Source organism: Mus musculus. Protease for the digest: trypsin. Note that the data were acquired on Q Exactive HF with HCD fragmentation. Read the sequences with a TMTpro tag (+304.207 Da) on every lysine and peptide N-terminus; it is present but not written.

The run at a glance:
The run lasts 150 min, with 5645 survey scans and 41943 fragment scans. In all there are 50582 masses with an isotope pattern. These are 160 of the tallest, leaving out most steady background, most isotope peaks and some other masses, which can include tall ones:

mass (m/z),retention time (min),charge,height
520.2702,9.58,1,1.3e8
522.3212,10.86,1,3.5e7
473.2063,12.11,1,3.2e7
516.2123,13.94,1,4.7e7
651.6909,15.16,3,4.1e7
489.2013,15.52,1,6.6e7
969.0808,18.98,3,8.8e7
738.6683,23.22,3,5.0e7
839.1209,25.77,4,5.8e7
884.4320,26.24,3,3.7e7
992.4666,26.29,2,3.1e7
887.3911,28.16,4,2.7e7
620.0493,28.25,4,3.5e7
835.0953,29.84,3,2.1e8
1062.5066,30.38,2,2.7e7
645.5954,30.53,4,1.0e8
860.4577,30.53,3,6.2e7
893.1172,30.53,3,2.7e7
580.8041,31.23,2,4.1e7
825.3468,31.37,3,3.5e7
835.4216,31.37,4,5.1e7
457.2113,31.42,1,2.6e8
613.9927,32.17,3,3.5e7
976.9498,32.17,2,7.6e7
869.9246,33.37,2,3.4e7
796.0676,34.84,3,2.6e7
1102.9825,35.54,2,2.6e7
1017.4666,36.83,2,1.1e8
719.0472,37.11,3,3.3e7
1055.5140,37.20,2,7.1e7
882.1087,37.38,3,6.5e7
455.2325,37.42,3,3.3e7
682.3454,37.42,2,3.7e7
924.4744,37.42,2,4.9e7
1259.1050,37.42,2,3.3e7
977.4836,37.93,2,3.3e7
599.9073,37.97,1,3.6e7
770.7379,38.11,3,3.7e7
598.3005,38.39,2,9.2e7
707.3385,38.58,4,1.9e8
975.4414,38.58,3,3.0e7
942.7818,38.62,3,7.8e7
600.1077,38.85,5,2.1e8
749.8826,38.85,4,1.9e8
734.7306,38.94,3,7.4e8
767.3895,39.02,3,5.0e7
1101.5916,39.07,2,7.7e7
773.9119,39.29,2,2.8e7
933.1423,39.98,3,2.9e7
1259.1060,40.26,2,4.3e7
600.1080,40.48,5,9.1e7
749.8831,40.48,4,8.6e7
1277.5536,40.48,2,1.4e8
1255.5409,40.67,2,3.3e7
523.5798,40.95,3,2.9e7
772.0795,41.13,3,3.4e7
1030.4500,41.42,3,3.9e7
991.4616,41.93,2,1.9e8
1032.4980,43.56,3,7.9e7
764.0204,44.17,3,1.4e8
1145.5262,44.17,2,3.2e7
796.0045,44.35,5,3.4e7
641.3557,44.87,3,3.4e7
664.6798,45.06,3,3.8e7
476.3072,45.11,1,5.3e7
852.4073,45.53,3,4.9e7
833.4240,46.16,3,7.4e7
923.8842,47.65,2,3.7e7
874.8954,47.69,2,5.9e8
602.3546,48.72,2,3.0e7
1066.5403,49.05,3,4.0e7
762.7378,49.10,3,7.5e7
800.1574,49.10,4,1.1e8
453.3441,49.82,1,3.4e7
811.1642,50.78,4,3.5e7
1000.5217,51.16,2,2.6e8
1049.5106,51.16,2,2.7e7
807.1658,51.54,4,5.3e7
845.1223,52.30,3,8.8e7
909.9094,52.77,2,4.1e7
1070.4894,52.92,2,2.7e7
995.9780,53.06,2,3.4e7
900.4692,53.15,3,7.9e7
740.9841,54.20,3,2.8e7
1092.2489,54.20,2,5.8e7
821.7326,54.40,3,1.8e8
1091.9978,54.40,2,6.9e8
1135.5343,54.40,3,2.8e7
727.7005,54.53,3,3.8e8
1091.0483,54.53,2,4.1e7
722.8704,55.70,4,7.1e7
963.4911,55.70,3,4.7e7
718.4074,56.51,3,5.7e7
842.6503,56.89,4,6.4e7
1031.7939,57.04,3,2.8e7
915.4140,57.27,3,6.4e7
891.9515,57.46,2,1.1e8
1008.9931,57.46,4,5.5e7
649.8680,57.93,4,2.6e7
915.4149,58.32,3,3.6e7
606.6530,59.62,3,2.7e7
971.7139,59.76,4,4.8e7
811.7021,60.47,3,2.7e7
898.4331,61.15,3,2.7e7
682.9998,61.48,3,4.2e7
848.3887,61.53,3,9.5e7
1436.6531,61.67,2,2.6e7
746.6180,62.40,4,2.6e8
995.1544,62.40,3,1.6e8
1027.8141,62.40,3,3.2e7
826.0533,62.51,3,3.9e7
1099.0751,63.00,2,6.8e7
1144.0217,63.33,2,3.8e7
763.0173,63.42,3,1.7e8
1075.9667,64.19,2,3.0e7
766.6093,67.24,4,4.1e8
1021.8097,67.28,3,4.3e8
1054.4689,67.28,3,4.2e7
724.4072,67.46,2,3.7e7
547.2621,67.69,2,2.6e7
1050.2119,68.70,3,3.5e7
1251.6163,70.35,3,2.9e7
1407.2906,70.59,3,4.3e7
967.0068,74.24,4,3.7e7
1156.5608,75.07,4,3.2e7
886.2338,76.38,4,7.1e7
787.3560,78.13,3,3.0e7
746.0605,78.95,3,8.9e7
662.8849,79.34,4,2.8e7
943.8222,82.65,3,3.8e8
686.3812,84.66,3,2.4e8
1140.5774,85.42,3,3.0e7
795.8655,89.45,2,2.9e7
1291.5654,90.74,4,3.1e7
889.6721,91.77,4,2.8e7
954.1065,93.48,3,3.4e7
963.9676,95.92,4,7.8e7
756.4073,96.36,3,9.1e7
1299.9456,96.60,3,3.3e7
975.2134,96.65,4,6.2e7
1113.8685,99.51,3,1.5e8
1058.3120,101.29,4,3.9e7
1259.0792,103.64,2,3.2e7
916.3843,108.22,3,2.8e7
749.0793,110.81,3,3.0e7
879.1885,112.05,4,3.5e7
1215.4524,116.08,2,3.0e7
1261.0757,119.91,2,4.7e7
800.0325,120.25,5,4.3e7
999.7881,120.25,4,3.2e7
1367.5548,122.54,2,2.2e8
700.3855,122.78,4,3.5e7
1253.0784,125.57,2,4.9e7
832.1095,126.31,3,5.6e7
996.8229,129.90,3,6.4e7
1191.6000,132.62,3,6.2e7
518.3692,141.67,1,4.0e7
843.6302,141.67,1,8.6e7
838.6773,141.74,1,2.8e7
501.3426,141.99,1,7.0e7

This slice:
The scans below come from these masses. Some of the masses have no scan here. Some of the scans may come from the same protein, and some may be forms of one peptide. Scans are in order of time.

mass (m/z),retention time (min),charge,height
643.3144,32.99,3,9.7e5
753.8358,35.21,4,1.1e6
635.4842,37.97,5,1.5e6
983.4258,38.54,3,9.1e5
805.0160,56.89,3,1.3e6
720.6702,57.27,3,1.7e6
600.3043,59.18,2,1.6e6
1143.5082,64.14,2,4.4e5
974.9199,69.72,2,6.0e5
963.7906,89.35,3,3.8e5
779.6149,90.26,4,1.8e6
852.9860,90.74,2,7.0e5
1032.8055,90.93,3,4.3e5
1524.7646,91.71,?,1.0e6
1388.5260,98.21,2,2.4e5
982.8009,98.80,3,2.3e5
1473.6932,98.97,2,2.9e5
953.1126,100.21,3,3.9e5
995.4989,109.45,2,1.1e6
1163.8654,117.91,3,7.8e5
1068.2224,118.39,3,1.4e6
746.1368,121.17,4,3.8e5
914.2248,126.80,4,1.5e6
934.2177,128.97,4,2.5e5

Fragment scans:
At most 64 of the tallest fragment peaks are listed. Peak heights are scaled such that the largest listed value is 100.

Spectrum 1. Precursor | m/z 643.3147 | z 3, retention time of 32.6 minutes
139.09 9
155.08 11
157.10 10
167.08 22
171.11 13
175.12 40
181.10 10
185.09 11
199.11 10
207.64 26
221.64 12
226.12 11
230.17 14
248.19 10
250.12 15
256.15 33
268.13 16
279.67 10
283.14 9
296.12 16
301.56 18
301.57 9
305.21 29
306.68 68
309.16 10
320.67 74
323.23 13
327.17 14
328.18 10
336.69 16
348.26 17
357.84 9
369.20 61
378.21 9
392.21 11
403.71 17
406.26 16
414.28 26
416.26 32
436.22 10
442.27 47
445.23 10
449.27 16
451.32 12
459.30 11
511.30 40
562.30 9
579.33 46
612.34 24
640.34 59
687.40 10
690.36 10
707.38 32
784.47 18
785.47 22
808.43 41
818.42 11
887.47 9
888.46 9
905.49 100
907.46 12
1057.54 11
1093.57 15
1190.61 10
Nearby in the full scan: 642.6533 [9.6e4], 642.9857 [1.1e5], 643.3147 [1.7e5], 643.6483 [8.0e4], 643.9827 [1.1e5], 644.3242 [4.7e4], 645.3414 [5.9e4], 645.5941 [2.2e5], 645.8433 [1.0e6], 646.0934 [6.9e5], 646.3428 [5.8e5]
Fragment annotation: 175.12: y1 +R, 416.26: y4 +GAL, 579.33: y5 +Y, 707.38: y6 +Q, 808.43: y7 +T, 905.49: y8 +P, 1093.57: y10 +ST, 1190.61: y11 +P, 442.27: b1 +H, 221.64: b1++, 562.30: y5-NH3, 690.36: y6-NH3, 887.47: y8-H2O, 888.46: y8-NH3, 511.30: b2-H3PO4, 256.15: b2-H3PO4++, 640.34: b3-H3PO4, 320.67: b3-H3PO4++, 369.20: b4-H3PO4++, 414.28: a1, 157.10: internal PS-CO, 167.08: internal PS-H2O, 171.11: internal TP-CO, 181.10: internal TP-H2O, 185.09: internal PS, 199.11: internal TP, 309.16: internal PTQ-H2O, 327.17: internal PTQ, 305.21: whole tag
Top hit: HS(ph)EPSTPTQYGALR - almost certain
Source protein: Disks large-associated protein 2 (Dlgap2, Q8BJ42)

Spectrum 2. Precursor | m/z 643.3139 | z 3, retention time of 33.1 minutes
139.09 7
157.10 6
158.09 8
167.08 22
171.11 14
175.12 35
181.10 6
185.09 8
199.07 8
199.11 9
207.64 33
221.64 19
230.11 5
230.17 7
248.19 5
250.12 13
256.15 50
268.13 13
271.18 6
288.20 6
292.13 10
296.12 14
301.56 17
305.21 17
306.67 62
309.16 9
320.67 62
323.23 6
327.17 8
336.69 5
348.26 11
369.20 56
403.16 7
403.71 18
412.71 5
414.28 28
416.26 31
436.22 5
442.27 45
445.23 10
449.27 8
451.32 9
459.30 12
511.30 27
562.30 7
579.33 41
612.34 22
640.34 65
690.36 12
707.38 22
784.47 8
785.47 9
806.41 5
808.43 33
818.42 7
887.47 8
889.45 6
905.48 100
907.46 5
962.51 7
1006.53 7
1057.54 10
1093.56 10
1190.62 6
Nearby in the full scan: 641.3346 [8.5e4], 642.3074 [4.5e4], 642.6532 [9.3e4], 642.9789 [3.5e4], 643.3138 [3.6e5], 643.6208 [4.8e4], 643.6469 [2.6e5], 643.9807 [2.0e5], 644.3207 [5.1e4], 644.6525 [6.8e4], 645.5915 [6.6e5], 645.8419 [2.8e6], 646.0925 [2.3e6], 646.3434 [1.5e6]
The same precursor as scan 1. Shared peaks include scan 1's y1, y4, y5, y6, y7, y8, y10 and y11.
Fragment annotation: 175.12: y1 +R, 288.20: y2 +L, 416.26: y4 +GA, 579.33: y5 +Y, 707.38: y6 +Q, 808.43: y7 +T, 905.48: y8 +P, 1006.53: y9 +T, 1093.56: y10 +S, 1190.62: y11 +P, 442.27: b1 +H, 221.64: b1++, 158.09: y1-NH3, 271.18: y2-NH3, 562.30: y5-NH3, 690.36: y6-NH3, 887.47: y8-H2O, 511.30: b2-H3PO4, 256.15: b2-H3PO4++, 640.34: b3-H3PO4, 320.67: b3-H3PO4++, 369.20: b4-H3PO4++, 412.71: b5-H3PO4++, 414.28: a1, 157.10: internal PS-CO, 167.08: internal PS-H2O, 171.11: internal TP-CO, 181.10: internal TP-H2O, 185.09: internal PS, 199.11: internal TP, 230.11: internal TQ, 292.13: internal QY, 309.16: internal PTQ-H2O, 327.17: internal PTQ, 305.21: whole tag
Top hit: HS(ph)EPSTPTQYGALR - almost certain
Source protein: Disks large-associated protein 2 (Dlgap2, Q8BJ42)

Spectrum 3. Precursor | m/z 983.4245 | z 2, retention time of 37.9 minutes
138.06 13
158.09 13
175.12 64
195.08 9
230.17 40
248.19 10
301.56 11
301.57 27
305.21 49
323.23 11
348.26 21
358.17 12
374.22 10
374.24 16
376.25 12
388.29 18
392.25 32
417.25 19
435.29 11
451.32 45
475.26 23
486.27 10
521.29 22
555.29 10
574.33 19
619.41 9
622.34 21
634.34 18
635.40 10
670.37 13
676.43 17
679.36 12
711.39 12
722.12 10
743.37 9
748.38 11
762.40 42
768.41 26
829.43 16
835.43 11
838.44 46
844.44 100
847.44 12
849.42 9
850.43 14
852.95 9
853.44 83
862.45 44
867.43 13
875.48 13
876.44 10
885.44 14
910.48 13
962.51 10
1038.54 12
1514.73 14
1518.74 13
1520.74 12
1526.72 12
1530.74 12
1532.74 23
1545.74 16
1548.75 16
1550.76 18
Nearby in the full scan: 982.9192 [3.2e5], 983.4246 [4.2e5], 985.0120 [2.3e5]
Fragment annotation: 175.12: y1 +R, 417.25: y3 +LE, 392.25: b1 +S, 521.29: b2 +E, 622.34: b3 +T, 679.36: b4 +G, 867.43: b6 +ST, 158.09: y1-NH3, 486.27: y4-H3PO4, 748.38: b5-H2O, 849.42: b6-H2O, 962.51: b7-H2O, 305.21: whole tag, 850.43: b6-H2O isotope
Top hit: SETGSTIS(ph)M(ox)SS(ph)LER as its M+1 isotope - about even; SETGSTISM(ox)S(ph)S(ph)LER as its M+1 isotope - less likely; SETGS(ph)TISM(ox)SS(ph)LER as its M+1 isotope - less likely
Source protein: Adhesion G protein-coupled receptor B3 (Adgrb3, Q80ZF8), if the peptide is right

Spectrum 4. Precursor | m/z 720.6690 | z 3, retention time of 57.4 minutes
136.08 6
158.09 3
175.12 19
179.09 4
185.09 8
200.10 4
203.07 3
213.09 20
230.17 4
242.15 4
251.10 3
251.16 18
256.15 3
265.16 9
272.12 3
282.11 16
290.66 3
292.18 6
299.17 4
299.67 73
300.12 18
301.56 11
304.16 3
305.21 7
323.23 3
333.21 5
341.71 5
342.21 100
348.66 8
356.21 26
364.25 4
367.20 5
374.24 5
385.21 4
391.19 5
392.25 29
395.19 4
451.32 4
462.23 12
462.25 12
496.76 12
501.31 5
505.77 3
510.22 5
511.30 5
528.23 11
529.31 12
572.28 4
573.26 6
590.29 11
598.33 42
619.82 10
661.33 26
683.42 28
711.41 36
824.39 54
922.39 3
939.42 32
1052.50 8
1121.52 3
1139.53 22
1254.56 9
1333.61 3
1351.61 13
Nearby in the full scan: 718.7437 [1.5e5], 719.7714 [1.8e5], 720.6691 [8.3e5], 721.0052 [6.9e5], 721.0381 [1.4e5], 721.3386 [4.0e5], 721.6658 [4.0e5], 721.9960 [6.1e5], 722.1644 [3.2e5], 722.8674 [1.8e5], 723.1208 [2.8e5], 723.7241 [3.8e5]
Fragment annotation: 175.12: y1 +R, 304.16: y2 +E, 391.19: y3 +S, 462.23: y4 +A, 590.29: y5 +Q, 661.33: y6 +A, 824.39: y7 +Y, 939.42: y8 +D, 1052.50: y9 +L, 1139.53: y10 +S, 392.25: b1 +S, 529.31: b2 +H, 265.16: b2++, 348.66: b3++ +S(ph), 158.09: y1-NH3, 572.28: y5-H2O, 573.26: y5-NH3, 922.39: y8-NH3, 1121.52: y10-H2O, 1333.61: y12-NH3, 511.30: b2-H2O, 256.15: b2-H2O++, 598.33: b3-H3PO4, 299.67: b3-H3PO4++, 711.41: b4-H3PO4, 356.21: b4-H3PO4++, 364.25: a1, 501.31: a2, 200.10: internal AQ, 136.08: Y immonium, 305.21: whole tag
Top hit: SHS(ph)LPNSLDYAQASER as its M+1 isotope - highly likely
Source protein: Regulator of microtubule dynamics protein 3 (Rmdn3, Q3UJU9)

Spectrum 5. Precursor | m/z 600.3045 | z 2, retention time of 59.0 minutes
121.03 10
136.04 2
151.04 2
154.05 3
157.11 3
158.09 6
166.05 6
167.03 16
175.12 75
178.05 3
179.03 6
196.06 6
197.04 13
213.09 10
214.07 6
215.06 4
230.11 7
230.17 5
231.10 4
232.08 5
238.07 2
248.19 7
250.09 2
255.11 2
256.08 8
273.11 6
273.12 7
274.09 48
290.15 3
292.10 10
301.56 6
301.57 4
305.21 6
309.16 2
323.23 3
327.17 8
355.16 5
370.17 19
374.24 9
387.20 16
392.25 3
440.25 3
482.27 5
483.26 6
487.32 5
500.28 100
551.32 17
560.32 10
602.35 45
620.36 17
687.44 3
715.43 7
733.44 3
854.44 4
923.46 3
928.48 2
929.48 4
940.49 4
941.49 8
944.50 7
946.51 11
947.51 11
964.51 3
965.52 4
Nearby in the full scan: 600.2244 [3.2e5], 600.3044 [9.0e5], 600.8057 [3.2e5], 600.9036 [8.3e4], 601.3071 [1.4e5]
Fragment annotation: 175.12: y1 +R, 290.15: y2 +D, 387.20: y3 +P, 500.28: y4 +L, 157.11: y1-H2O, 158.09: y1-NH3, 273.12: y2-NH3, 370.17: y3-NH3, 482.27: y4-H2O, 483.26: y4-NH3, 487.32: b2-H3PO4, 602.35: b3-H3PO4, 715.43: b4-H3PO4, 551.32: p-H3PO4++, 213.09: internal PD, 305.21: whole tag
Top hit: S(ph)LDLPDR - almost certain
Source protein: Disks large-associated protein 2 (Dlgap2, Q8BJ42)

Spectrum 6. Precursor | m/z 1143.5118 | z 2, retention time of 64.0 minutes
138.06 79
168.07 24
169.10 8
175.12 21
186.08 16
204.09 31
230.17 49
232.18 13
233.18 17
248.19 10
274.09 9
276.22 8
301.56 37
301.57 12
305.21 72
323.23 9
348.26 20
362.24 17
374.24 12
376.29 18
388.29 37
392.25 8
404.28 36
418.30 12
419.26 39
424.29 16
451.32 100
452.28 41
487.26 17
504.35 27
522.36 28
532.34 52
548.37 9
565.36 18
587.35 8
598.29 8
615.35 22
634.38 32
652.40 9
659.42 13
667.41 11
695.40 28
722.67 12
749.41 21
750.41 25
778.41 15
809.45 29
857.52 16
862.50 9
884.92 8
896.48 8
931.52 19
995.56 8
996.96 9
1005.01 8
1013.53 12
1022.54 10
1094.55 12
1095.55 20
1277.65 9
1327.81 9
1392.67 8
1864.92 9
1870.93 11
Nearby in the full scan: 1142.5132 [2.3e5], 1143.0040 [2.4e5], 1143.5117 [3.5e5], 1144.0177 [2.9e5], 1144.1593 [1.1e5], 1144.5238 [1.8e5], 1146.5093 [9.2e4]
Fragment annotation: 451.32: y1 +K, 565.36: y2 +N, 362.24: b1 +G, 419.26: b2 +G, 532.34: b3 +L, 695.40: b4 +Y, 809.45: b5 +N, 896.48: b6 +S, 634.38: y3-H3PO4, 749.41: y4-H3PO4, 862.50: y5-H3PO4, 1094.55: b8-CH4SO, 504.35: a3, 667.41: a4, 305.21: whole tag, 750.41: y4-H3PO4 isotope, 1095.55: b8-CH4SO isotope
Top hit: GGLYNSM(ox)DS(ph)LDS(ph)NK as its M+1 isotope - highly likely; GGLYNS(ph)M(ox)DSLDS(ph)NK as its M+1 isotope - less likely
Source protein: Disks large-associated protein 2 (Dlgap2, Q8BJ42)

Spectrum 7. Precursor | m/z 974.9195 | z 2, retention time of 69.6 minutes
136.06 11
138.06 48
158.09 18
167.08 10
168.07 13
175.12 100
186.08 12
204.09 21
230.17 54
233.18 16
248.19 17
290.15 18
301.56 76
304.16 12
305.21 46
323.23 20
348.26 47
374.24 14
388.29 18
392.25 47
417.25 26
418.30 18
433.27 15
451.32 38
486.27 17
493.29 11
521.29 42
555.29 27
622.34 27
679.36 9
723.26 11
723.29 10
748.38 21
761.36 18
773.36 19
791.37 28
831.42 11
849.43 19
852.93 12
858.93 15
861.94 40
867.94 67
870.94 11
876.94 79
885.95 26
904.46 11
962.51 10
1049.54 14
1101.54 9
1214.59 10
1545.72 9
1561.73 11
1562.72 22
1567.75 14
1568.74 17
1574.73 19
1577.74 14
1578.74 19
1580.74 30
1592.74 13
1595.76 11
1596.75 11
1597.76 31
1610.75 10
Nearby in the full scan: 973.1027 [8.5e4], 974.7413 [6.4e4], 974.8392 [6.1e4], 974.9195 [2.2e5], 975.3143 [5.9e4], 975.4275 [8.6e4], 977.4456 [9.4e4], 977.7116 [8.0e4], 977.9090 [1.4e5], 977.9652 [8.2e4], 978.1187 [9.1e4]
Fragment annotation: 175.12: y1 +R, 304.16: y2 +E, 417.25: y3 +L, 392.25: b1 +S, 521.29: b2 +E, 622.34: b3 +T, 679.36: b4 +G, 158.09: y1-NH3, 486.27: y4-H3PO4, 791.37: y7-H3PO4, 904.46: y8-H3PO4, 748.38: b5-H3PO4, 849.43: b6-H3PO4, 962.51: b7-H3PO4, 1049.54: b8-H3PO4, 493.29: a2, 305.21: whole tag
Top hit: SETGS(ph)TISMSS(ph)LER - more likely than not; SETGST(ph)ISMSS(ph)LER - less likely
Source protein: Adhesion G protein-coupled receptor B3 (Adgrb3, Q80ZF8)

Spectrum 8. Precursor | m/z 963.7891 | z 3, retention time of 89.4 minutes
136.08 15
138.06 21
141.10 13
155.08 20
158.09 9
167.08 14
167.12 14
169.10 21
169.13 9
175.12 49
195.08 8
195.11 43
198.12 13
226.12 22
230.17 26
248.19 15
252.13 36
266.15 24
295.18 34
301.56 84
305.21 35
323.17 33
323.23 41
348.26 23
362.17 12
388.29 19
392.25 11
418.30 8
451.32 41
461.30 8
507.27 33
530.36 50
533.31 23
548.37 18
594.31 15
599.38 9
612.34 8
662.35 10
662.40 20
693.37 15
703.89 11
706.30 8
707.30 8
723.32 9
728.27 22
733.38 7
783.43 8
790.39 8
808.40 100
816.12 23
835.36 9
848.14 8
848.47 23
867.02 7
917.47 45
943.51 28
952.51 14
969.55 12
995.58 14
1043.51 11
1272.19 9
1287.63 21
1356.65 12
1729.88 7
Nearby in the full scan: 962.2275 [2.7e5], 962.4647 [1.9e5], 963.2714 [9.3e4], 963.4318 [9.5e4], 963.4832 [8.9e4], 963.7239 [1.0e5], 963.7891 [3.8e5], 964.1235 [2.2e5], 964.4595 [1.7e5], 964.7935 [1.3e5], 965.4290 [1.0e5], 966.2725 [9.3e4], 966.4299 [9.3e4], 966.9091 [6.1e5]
Fragment annotation: 175.12: y1 +R, 533.31: y5, 662.35: y6 +E, 733.38: y7 +A, 917.47: y9 +PS, 392.25: b1 +S, 507.27: b2 +D, 594.31: b3 +S, 693.37: b4 +V, 808.40: b5 +D, 158.09: y1-NH3, 1043.51: y11-H3PO4, 1287.63: y13-H3PO4, 790.39: b5-H2O, 703.89: b8-H3PO4++, 305.21: whole tag
Top hit: SDSVDPKS(ph)PFGS(ph)PSAEALSSR - almost certain
Source protein: GRB2-associated and regulator of MAPK protein (Garem1, Q3UFT3)

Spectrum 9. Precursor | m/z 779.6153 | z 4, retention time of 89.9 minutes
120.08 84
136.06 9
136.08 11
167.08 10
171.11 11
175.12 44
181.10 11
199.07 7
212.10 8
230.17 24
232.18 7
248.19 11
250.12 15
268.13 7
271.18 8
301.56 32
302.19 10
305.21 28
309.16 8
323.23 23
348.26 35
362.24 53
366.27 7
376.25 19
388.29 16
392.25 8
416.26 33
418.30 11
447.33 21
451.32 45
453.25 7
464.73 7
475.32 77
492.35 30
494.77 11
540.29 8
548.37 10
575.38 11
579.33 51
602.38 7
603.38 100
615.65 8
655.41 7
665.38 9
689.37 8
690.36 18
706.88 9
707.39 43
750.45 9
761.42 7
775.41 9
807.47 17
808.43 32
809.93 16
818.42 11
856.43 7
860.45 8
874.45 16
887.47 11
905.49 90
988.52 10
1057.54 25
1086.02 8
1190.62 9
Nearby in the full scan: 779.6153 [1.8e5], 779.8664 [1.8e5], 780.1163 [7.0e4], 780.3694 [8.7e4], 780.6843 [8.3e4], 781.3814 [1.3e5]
Relative to scan 1, the neutral mass is about 1187.51 Da heavier. Shared peaks include that scan's y1, y4, y5, y6, y7 and y8.
Fragment annotation: 175.12: y1 +R, 416.26: y4 +GAL, 579.33: y5 +Y, 707.39: y6 +Q, 808.43: y7 +T, 905.49: y8 +P, 453.25: y8++, 362.24: b1 +G, 475.32: b2 +L, 603.38: b3 +Q, 750.45: b4 +F, 807.47: b5 +G, 706.88: b10++, 775.41: b11++ +H, 271.18: y2-NH3, 690.36: y6-NH3, 887.47: y8-H2O, 988.52: y9-H3PO4, 494.77: y9-H3PO4++, 809.93: b12-H3PO4++, 874.45: b13-H3PO4++, 447.33: a2, 575.38: a3, 120.08: F immonium, 136.08: Y immonium, 305.21: whole tag
Top hit: GLQFGSSFQRHS(ph)EPST(ph)PTQYGALR - more likely than not; GLQFGS(ph)SFQRHSEPST(ph)PTQYGALR - less likely; GLQFGSS(ph)FQRHSEPST(ph)PTQYGALR - less likely
Source protein: Disks large-associated protein 2 (Dlgap2, Q8BJ42)

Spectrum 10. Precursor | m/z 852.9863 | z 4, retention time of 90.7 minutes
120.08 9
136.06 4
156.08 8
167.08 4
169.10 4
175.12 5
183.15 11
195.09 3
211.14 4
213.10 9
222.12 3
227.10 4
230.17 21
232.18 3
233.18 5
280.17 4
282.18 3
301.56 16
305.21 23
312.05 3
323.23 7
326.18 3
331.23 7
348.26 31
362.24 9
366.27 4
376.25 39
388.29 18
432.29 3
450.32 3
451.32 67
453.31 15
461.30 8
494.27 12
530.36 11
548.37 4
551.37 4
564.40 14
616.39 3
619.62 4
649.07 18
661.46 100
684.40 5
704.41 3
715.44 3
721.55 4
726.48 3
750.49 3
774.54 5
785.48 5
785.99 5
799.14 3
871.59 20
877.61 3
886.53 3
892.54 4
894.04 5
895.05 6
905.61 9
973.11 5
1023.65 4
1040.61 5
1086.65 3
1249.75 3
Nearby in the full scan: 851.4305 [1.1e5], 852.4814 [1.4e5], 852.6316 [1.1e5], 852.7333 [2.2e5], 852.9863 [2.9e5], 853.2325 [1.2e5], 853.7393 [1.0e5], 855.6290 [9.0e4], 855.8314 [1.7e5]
Fragment annotation: 451.32: y1 +K, 564.40: y2 +L, 661.46: y3 +P, 331.23: y3++, 774.54: y4 +L, 871.59: y5 +P, 376.25: b1 +A, 905.61: b3 +PK, 453.31: b3++, 551.37: b5++ +PV, 973.11: b10-H3PO4++, 348.26: a1, 877.61: a3, 183.15: internal PL-CO, 211.14: internal PL, 227.10: internal PE, 530.36: internal PK, 726.48: internal PKPV, 886.53: internal PVEQK, 305.21: whole tag
Top hit: APKPVEQKAT(ph)PETS(ph)PLPLK as its M+1 isotope - more likely than not; APKPVEQKAT(ph)PET(ph)SPLPLK as its M+1 isotope - less likely
Source protein: GRB2-associated and regulator of MAPK protein (Garem1, Q3UFT3)

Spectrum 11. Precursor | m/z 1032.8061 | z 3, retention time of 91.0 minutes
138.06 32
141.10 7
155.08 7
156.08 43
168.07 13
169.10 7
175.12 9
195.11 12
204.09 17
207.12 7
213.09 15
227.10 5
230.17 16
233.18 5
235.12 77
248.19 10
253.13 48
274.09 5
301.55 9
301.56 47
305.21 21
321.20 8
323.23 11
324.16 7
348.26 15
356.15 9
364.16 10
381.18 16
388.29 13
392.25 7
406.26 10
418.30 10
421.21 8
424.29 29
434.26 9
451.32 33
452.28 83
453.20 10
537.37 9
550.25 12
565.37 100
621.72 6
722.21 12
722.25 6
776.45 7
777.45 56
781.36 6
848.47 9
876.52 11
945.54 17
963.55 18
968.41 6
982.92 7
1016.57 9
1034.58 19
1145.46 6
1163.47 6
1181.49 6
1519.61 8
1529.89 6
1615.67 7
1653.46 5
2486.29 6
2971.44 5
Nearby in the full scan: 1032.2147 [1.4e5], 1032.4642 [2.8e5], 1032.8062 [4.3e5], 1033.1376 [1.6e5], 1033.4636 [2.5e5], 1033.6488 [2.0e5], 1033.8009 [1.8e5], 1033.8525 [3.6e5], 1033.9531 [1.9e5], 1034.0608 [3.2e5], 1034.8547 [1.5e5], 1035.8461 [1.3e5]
Fragment annotation: 156.08: y1 +H, 253.13: y2 +P, 781.36: y9, 452.28: b1 +F, 565.37: b2 +L, 777.45: b4 +PD, 876.52: b5 +V, 963.55: b6 +S, 1034.58: b7 +A, 235.12: y2-H2O, 364.16: y3-NH3, 1181.49: y13-H3PO4, 982.92: y20-H3PO4++, 945.54: b6-H2O, 1016.57: b7-H2O, 424.29: a1, 537.37: a2, 141.10: internal AP-CO, 169.10: internal AP, 195.11: internal PP, 213.09: internal PD, 227.10: internal PE, 324.16: internal PPE, 356.15: internal PEE, 421.21: internal PPPE, 453.20: internal PPEE, 550.25: internal PPPEE, 305.21: whole tag
Top hit: FLPDVSAPPPEEPHSDS(ph)EGAGSGAQPH - about even; FLPDVSAPPPEEPHS(ph)DSEGAGSGAQPH - about even
Source protein: Reticulophagy regulator 2 (Retreg2, Q6NS82)

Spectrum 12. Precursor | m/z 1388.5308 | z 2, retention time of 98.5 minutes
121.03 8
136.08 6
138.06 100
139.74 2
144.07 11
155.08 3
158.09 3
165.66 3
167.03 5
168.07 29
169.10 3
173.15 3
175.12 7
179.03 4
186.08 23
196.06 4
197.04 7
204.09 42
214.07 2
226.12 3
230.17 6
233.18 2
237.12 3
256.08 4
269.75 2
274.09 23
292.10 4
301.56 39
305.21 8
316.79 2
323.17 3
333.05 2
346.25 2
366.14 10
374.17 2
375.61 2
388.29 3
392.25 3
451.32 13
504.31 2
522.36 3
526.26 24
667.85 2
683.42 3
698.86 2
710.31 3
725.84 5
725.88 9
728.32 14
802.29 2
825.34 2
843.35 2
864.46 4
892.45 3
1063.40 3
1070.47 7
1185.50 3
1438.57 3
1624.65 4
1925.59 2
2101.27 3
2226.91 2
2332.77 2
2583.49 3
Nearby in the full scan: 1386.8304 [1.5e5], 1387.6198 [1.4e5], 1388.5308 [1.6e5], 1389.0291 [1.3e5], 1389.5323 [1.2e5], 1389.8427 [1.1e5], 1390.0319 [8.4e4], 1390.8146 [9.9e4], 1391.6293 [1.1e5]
Fragment annotation: 175.12: y1 +R, 526.26: y4 +STY, 728.32: y6 +SD, 843.35: y7 +D, 1070.47: y9 +NL, 1185.50: y10 +D, 392.25: b1 +S, 158.09: y1-NH3, 710.31: y6-H2O, 825.34: y7-H2O, 136.08: Y immonium, 305.21: whole tag
Top hit: SGM(ox)S(ph)SWWS(ph)SDDNLDSDSTYR - less likely; SGM(ox)S(ph)SWWSS(ph)DDNLDSDSTYR - less likely; SGM(ox)SS(ph)WWS(ph)SDDNLDSDSTYR - less likely; SGM(ox)SS(ph)WWSS(ph)DDNLDSDSTYR - less likely
Source protein: Disks large-associated protein 2 (Dlgap2, Q8BJ42), if the peptide is right

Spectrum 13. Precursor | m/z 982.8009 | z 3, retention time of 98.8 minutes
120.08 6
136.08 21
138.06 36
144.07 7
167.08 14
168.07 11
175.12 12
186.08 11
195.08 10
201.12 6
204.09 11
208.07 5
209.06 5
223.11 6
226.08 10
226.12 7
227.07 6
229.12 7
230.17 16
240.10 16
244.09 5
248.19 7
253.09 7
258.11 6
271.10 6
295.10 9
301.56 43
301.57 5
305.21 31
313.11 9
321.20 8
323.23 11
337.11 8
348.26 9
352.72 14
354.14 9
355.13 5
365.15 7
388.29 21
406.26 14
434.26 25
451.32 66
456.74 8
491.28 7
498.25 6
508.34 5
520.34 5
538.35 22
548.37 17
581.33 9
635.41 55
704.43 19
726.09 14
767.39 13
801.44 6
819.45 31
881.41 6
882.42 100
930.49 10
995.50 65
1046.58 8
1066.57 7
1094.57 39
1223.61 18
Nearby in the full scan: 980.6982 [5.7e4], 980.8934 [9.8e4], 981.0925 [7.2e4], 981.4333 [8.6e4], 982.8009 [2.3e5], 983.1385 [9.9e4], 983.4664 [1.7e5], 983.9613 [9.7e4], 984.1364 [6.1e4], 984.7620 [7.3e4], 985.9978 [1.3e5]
Fragment annotation: 451.32: y1 +K, 538.35: y2 +S, 635.41: y3 +P, 434.26: b1 +E, 581.33: b2 +F, 767.39: b4 +GE, 882.42: b5 +D, 995.50: b6 +L, 1094.57: b7 +V, 1223.61: b8 +E, 520.34: y2-H2O, 704.43: y4-H3PO4, 352.72: y4-H3PO4++, 819.45: y5-H3PO4, 1046.58: y7-H3PO4, 406.26: a1, 1066.57: a7, 201.12: internal DL-CO, 229.12: internal DL, 240.10: internal EQ-H2O, 244.09: internal QD, 258.11: internal EQ, 120.08: F immonium, 136.08: Y immonium, 305.21: whole tag
Top hit: EFGEDLVEQNSSYVQDS(ph)PSK - almost certain
Source protein: mRNA cap guanine-N(7) methyltransferase (Rnmt, Q9D0L8)

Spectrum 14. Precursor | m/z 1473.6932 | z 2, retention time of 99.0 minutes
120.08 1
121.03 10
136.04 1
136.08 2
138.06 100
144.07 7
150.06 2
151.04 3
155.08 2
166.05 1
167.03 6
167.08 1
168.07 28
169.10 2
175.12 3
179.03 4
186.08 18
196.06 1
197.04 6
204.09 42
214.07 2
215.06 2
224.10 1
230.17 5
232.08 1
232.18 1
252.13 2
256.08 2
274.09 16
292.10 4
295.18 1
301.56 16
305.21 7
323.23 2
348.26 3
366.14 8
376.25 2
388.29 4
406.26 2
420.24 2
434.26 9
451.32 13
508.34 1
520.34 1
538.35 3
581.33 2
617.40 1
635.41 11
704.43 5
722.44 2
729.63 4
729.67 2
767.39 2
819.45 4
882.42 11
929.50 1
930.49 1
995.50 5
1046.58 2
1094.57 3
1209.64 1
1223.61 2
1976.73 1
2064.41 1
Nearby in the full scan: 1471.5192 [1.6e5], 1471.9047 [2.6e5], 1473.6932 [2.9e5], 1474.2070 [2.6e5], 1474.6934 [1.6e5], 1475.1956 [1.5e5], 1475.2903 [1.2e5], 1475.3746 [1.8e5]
Same neutral mass as scan 13, at another charge and at about the same time. Recurring here: scan 13's b4, b5, b6, b7, b8, y1, y2 and y3.
Fragment annotation: 451.32: y1 +K, 538.35: y2 +S, 635.41: y3 +P, 434.26: b1 +E, 581.33: b2 +F, 767.39: b4 +GE, 882.42: b5 +D, 995.50: b6 +L, 1094.57: b7 +V, 1223.61: b8 +E, 520.34: y2-H2O, 617.40: y3-H2O, 704.43: y4-H3PO4, 819.45: y5-H3PO4, 1046.58: y7-H3PO4, 1209.64: y8-H3PO4, 406.26: a1, 120.08: F immonium, 136.08: Y immonium, 305.21: whole tag
Top hit: EFGEDLVEQNSSYVQDS(ph)PSK - highly likely
Source protein: mRNA cap guanine-N(7) methyltransferase (Rnmt, Q9D0L8)

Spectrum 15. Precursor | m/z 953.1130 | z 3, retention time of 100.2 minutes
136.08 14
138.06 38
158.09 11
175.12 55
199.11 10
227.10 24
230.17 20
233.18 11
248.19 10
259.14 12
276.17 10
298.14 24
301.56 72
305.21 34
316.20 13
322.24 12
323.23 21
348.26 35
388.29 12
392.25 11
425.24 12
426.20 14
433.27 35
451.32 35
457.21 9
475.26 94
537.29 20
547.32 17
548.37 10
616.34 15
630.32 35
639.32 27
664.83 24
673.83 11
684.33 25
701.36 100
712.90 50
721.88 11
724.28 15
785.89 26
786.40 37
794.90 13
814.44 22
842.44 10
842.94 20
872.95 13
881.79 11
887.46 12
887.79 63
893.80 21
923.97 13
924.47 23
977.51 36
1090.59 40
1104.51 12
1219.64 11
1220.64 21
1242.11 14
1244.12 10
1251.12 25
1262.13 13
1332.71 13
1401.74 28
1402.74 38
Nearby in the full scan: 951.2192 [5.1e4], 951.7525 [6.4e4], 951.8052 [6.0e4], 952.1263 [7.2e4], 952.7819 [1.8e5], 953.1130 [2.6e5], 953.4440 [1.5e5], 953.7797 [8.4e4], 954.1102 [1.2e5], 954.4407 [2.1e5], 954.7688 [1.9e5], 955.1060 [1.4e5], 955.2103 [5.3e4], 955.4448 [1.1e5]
Fragment annotation: 175.12: y1 +R, 276.17: y2 +T, 475.26: y4 +AQ, 701.36: y6 +PE, 814.44: y7 +I, 977.51: y8 +Y, 1090.59: y9 +I, 1219.64: y10 +E, 1332.71: y11 +I, 433.27: b1 +Q, 547.32: b2 +N, 158.09: y1-NH3, 259.14: y2-NH3, 684.33: y6-NH3, 1401.74: y12-H3PO4, 616.34: b3-H3PO4, 537.29: b7-H3PO4++, 630.32: b9-H3PO4++, 298.14: internal PEA, 426.20: internal PEAQ, 136.08: Y immonium, 305.21: whole tag, 1220.64: y10 isotope, 1402.74: y12-H3PO4 isotope
Top hit: QNS(ph)ATERADS(ph)IEIYIPEAQTR as its M+1 isotope - highly likely; QNSAT(ph)ERADS(ph)IEIYIPEAQTR as its M+1 isotope - less likely
Source protein: Disks large-associated protein 2 (Dlgap2, Q8BJ42)

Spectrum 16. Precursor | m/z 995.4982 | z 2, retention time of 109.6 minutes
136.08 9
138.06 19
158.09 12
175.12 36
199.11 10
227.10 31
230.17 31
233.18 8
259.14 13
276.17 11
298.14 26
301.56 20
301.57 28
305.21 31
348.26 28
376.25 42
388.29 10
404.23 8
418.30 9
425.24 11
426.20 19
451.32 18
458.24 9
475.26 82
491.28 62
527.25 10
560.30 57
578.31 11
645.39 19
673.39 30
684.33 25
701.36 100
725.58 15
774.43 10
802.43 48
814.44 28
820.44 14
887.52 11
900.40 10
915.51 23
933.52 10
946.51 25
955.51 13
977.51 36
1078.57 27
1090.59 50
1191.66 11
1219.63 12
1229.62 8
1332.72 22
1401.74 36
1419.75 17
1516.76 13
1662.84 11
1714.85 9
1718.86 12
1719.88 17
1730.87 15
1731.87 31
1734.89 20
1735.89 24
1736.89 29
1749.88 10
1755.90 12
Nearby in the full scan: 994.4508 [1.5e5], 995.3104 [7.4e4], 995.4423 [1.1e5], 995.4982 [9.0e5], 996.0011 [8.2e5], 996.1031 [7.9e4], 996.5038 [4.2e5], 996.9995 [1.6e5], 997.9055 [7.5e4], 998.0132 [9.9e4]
Fragment annotation: 175.12: y1 +R, 276.17: y2 +T, 404.23: y3 +Q, 475.26: y4 +A, 701.36: y6 +PE, 814.44: y7 +I, 977.51: y8 +Y, 1090.59: y9 +I, 1219.63: y10 +E, 1332.72: y11 +I, 376.25: b1 +A, 491.28: b2 +D, 900.40: b5 +S(ph)IE, 158.09: y1-NH3, 259.14: y2-NH3, 458.24: y4-NH3, 684.33: y6-NH3, 1401.74: y12-H3PO4, 1516.76: y13-H3PO4, 560.30: b3-H3PO4, 673.39: b4-H3PO4, 802.43: b5-H3PO4, 915.51: b6-H3PO4, 1078.57: b7-H3PO4, 1191.66: b8-H3PO4, 348.26: a1, 946.51: p-H3PO4++, 199.11: internal PE-CO, 227.10: internal PE, 298.14: internal PEA, 426.20: internal PEAQ, 527.25: internal PEAQT, 136.08: Y immonium, 305.21: whole tag
Top hit: ADS(ph)IEIYIPEAQTR - almost certain
Source protein: Disks large-associated protein 2 (Dlgap2, Q8BJ42) (or a close relative)

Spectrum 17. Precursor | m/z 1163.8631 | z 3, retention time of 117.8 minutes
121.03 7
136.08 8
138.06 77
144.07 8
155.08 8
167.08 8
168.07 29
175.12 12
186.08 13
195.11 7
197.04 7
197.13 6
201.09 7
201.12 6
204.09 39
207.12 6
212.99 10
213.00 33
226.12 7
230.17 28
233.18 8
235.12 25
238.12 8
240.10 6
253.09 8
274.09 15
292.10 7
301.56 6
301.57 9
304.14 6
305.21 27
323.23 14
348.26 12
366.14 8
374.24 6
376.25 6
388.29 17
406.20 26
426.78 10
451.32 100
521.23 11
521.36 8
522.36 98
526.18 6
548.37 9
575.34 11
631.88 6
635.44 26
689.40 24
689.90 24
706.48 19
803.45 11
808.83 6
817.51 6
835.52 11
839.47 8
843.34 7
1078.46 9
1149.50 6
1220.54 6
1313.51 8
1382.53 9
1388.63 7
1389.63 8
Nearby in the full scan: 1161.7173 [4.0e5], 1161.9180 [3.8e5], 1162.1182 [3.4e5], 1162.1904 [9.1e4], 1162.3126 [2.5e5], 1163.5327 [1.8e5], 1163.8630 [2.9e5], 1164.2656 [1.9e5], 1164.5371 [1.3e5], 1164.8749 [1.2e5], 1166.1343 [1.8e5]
Fragment annotation: 175.12: y1 +R, 406.20: y4 +SSG, 521.23: y5 +D, 1078.46: y10, 1149.50: y11 +A, 1220.54: y12 +A, 1388.63: y14 +PA, 426.78: b2++ +KD, 835.52: b2-NH3, 575.34: b5-H3PO4++, 631.88: b6-H3PO4++, 689.40: b7-H3PO4++, 803.45: b9-H3PO4++, 305.21: whole tag, 689.90: b7-H3PO4++ isotope, 1389.63: y14 isotope
Top hit: KDS(ph)LDLDVEAASS(ph)PAAAALEEDDSSGR as its M+2 isotope - more likely than not; KDS(ph)LDLDVEAAS(ph)SPAAAALEEDDSSGR as its M+2 isotope - less likely
Source protein: Regulator of microtubule dynamics protein 3 (Rmdn3, Q3UJU9)

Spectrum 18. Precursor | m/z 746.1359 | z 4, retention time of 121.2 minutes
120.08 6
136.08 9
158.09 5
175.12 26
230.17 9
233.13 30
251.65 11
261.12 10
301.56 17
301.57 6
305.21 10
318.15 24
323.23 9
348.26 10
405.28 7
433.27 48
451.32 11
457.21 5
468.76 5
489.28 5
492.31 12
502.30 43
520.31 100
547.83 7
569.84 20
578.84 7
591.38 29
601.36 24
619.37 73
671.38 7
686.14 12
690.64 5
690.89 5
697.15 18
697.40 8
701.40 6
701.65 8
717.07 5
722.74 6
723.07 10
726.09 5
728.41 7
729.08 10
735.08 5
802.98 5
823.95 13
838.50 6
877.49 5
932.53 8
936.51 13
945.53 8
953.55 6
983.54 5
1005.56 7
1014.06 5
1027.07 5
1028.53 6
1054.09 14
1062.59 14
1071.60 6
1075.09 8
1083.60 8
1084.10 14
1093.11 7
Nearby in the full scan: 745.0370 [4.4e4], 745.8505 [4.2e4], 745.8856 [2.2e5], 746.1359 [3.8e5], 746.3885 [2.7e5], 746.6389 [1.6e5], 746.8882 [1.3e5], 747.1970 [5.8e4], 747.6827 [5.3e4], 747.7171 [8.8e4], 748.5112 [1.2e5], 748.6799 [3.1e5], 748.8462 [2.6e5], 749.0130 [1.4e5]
Fragment annotation: 175.12: y1 +R, 489.28: y4 +NSL, 433.27: b1 +Q, 520.31: b2 +S, 619.37: b3 +V, 936.51: b6 +PYG, 158.09: y1-NH3, 671.38: y6-H3PO4, 569.84: y10-H3PO4++, 502.30: b2-H2O, 601.36: b3-H2O, 823.95: b13-H3PO4++, 405.28: a1, 492.31: a2, 591.38: a3, 233.13: internal PY-CO, 261.12: internal PY, 318.15: internal PYG, 136.08: Y immonium, 305.21: whole tag
Top hit: QSVPYGMAAVIRS(ph)PLRTS(ph)INSLR as its M+1 isotope - more likely than not; QSVPYGMAAVIRS(ph)PLRT(ph)SINSLR as its M+1 isotope - less likely
Source protein: Junctophilin-3 (Jph3, Q9ET77)

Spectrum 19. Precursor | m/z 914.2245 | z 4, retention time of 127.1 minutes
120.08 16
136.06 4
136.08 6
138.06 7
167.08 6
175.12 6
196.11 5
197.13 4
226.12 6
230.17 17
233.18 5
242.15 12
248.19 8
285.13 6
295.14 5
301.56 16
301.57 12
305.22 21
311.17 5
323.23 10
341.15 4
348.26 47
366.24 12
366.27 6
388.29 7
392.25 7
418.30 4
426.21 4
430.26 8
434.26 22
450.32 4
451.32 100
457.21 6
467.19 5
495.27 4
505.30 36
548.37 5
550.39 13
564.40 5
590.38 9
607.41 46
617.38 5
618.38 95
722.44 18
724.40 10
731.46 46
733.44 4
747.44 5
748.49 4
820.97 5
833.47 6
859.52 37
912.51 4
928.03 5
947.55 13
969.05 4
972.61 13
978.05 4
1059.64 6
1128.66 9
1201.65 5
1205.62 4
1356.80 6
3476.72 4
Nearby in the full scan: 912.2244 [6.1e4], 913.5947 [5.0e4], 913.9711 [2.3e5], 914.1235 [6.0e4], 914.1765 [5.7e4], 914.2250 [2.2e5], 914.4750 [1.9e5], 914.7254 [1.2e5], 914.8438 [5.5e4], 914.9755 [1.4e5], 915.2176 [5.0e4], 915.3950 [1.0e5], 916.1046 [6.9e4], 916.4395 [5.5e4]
Fragment annotation: 451.32: y1 +K, 550.39: y2 +V, 607.41: y3 +G, 722.44: y4 +D, 947.55: y6 +PQ, 434.26: b1 +E, 505.30: b2 +A, 618.38: b3 +L, 731.46: b4 +L, 859.52: b5 +Q, 972.61: b6 +L, 1059.64: b7 +S, 1356.80: b10 +SPL, 747.44: b11++ +H, 820.97: b12++ +F, 978.05: b15++ +VNT, 833.47: y5-NH3, 1201.65: y10-H3PO4, 1128.66: b8-H2O, 969.05: b15-H2O++, 590.38: a3, 226.12: internal PQ, 242.15: internal LQ, 285.13: internal HF, 341.15: internal PQD, 495.27: internal PLHF, 120.08: F immonium, 305.22: whole tag
Top hit: EALLQLSSPLHFVNTHFN(deam)GAGS(ph)PQDGVK as its M+1 isotope - more likely than not
Source protein: Reticulophagy regulator 2 (Retreg2, Q6NS82), if the peptide is right

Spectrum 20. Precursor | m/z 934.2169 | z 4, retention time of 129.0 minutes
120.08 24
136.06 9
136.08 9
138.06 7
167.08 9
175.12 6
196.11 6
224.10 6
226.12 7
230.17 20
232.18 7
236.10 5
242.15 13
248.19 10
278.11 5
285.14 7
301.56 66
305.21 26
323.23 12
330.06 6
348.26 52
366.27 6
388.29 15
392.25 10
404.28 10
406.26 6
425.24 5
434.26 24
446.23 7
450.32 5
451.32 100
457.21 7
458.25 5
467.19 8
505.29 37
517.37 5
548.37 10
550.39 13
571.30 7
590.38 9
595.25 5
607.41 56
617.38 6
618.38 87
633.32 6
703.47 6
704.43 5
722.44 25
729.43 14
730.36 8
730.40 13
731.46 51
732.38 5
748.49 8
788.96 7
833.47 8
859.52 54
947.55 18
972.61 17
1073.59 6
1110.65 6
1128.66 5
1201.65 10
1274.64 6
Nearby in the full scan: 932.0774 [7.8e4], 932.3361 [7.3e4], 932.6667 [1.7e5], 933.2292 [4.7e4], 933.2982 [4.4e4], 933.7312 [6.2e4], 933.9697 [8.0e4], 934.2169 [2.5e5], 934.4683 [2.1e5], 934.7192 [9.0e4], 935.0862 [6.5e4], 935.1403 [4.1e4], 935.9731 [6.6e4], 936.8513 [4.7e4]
Fragment annotation: 451.32: y1 +K, 550.39: y2 +V, 607.41: y3 +G, 722.44: y4 +D, 947.55: y6 +PQ, 434.26: b1 +E, 505.29: b2 +A, 618.38: b3 +L, 731.46: b4 +L, 859.52: b5 +Q, 972.61: b6 +L, 704.43: y4-H2O, 833.47: y5-NH3, 1073.59: y8-H3PO4, 1201.65: y10-H3PO4, 1128.66: b8-H3PO4, 406.26: a1, 590.38: a3, 703.47: a4, 226.12: internal PQ, 242.15: internal LQ, 285.14: internal HF, 120.08: F immonium, 305.21: whole tag
Top hit: EALLQLSS(ph)PLHFVNTHFNGAGS(ph)PQDGVK as its M+2 isotope - more likely than not; EALLQLS(ph)SPLHFVNTHFNGAGS(ph)PQDGVK as its M+2 isotope - less likely; EALLQLSSPLHFVNT(ph)HFNGAGS(ph)PQDGVK as its M+2 isotope - less likely
Source protein: Reticulophagy regulator 2 (Retreg2, Q6NS82)

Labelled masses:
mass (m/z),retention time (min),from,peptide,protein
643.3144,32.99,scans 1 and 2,HS(ph)EPSTPTQYGALR,Dlgap2
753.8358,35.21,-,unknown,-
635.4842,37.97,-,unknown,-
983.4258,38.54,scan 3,SETGSTIS(ph)M(ox)SS(ph)LER as its M+1 isotope (only a guess),"Adgrb3, if the peptide is right"
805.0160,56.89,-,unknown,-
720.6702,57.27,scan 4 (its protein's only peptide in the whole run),SHS(ph)LPNSLDYAQASER as its M+1 isotope,Rmdn3 (rests on one peptide)
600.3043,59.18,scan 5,S(ph)LDLPDR,Dlgap2
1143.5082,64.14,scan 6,GGLYNSM(ox)DS(ph)LDS(ph)NK as its M+1 isotope (site uncertain),Dlgap2
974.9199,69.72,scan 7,SETGS(ph)TISMSS(ph)LER (site uncertain),Adgrb3
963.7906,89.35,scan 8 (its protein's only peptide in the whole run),SDSVDPKS(ph)PFGS(ph)PSAEALSSR,Garem1 (rests on one peptide)
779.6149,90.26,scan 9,GLQFGSSFQRHS(ph)EPST(ph)PTQYGALR (site uncertain),Dlgap2
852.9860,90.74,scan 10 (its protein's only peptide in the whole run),APKPVEQKAT(ph)PETS(ph)PLPLK as its M+1 isotope (site uncertain),Garem1 (rests on one peptide)
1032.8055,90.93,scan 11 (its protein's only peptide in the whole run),FLPDVSAPPPEEPHSDS(ph)EGAGSGAQPH (site uncertain),Retreg2 (rests on one peptide)
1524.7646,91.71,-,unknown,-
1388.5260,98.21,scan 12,SGM(ox)S(ph)SWWS(ph)SDDNLDSDSTYR (only a guess),"Dlgap2, if the peptide is right"
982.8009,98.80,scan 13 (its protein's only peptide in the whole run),EFGEDLVEQNSSYVQDS(ph)PSK,Rnmt (rests on one peptide)
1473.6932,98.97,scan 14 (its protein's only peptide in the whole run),EFGEDLVEQNSSYVQDS(ph)PSK,Rnmt (rests on one peptide)
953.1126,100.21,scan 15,QNS(ph)ATERADS(ph)IEIYIPEAQTR as its M+1 isotope (site uncertain),Dlgap2
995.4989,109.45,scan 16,ADS(ph)IEIYIPEAQTR,Dlgap2 (or a close relative)
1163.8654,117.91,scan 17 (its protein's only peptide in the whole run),KDS(ph)LDLDVEAASS(ph)PAAAALEEDDSSGR as its M+2 isotope (site uncertain),Rmdn3 (rests on one peptide)
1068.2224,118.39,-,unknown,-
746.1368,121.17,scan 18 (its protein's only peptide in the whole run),QSVPYGMAAVIRS(ph)PLRTS(ph)INSLR as its M+1 isotope (site uncertain),Jph3 (rests on one peptide)
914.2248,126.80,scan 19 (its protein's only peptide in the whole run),EALLQLSSPLHFVNTHFN(deam)GAGS(ph)PQDGVK as its M+1 isotope (uncertain),"Retreg2, if the peptide is right (rests on one peptide)"
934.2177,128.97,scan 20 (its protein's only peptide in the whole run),EALLQLSS(ph)PLHFVNTHFNGAGS(ph)PQDGVK as its M+2 isotope (site uncertain),Retreg2 (rests on one peptide)

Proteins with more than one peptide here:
- Scans 1, 2, 5, 6, 9, 15 and 16: 6 peptides of Disks large-associated protein 2 (Dlgap2, Q8BJ42). These scans cover residues 662-675, 800-823, 1012-1018 and 1038-1058 of its 1059 residues. 1 of the peptides could also come from a close relative. Scan 12 may belong here too.
- Scans 4 and 17: 2 peptides of Regulator of microtubule dynamics protein 3 (Rmdn3, Q3UJU9). These scans cover residues 44-59 and 210-236 of its 470 residues.
- Scans 8 and 10: 2 peptides of GRB2-associated and regulator of MAPK protein (Garem1, Q3UFT3). These scans cover residues 602-622 and 729-747 of its 876 residues.
- Scans 11 and 20: 2 peptides of Reticulophagy regulator 2 (Retreg2, Q6NS82). These scans cover residues 119-145 and 389-416 of its 541 residues. Scan 19 may belong here too.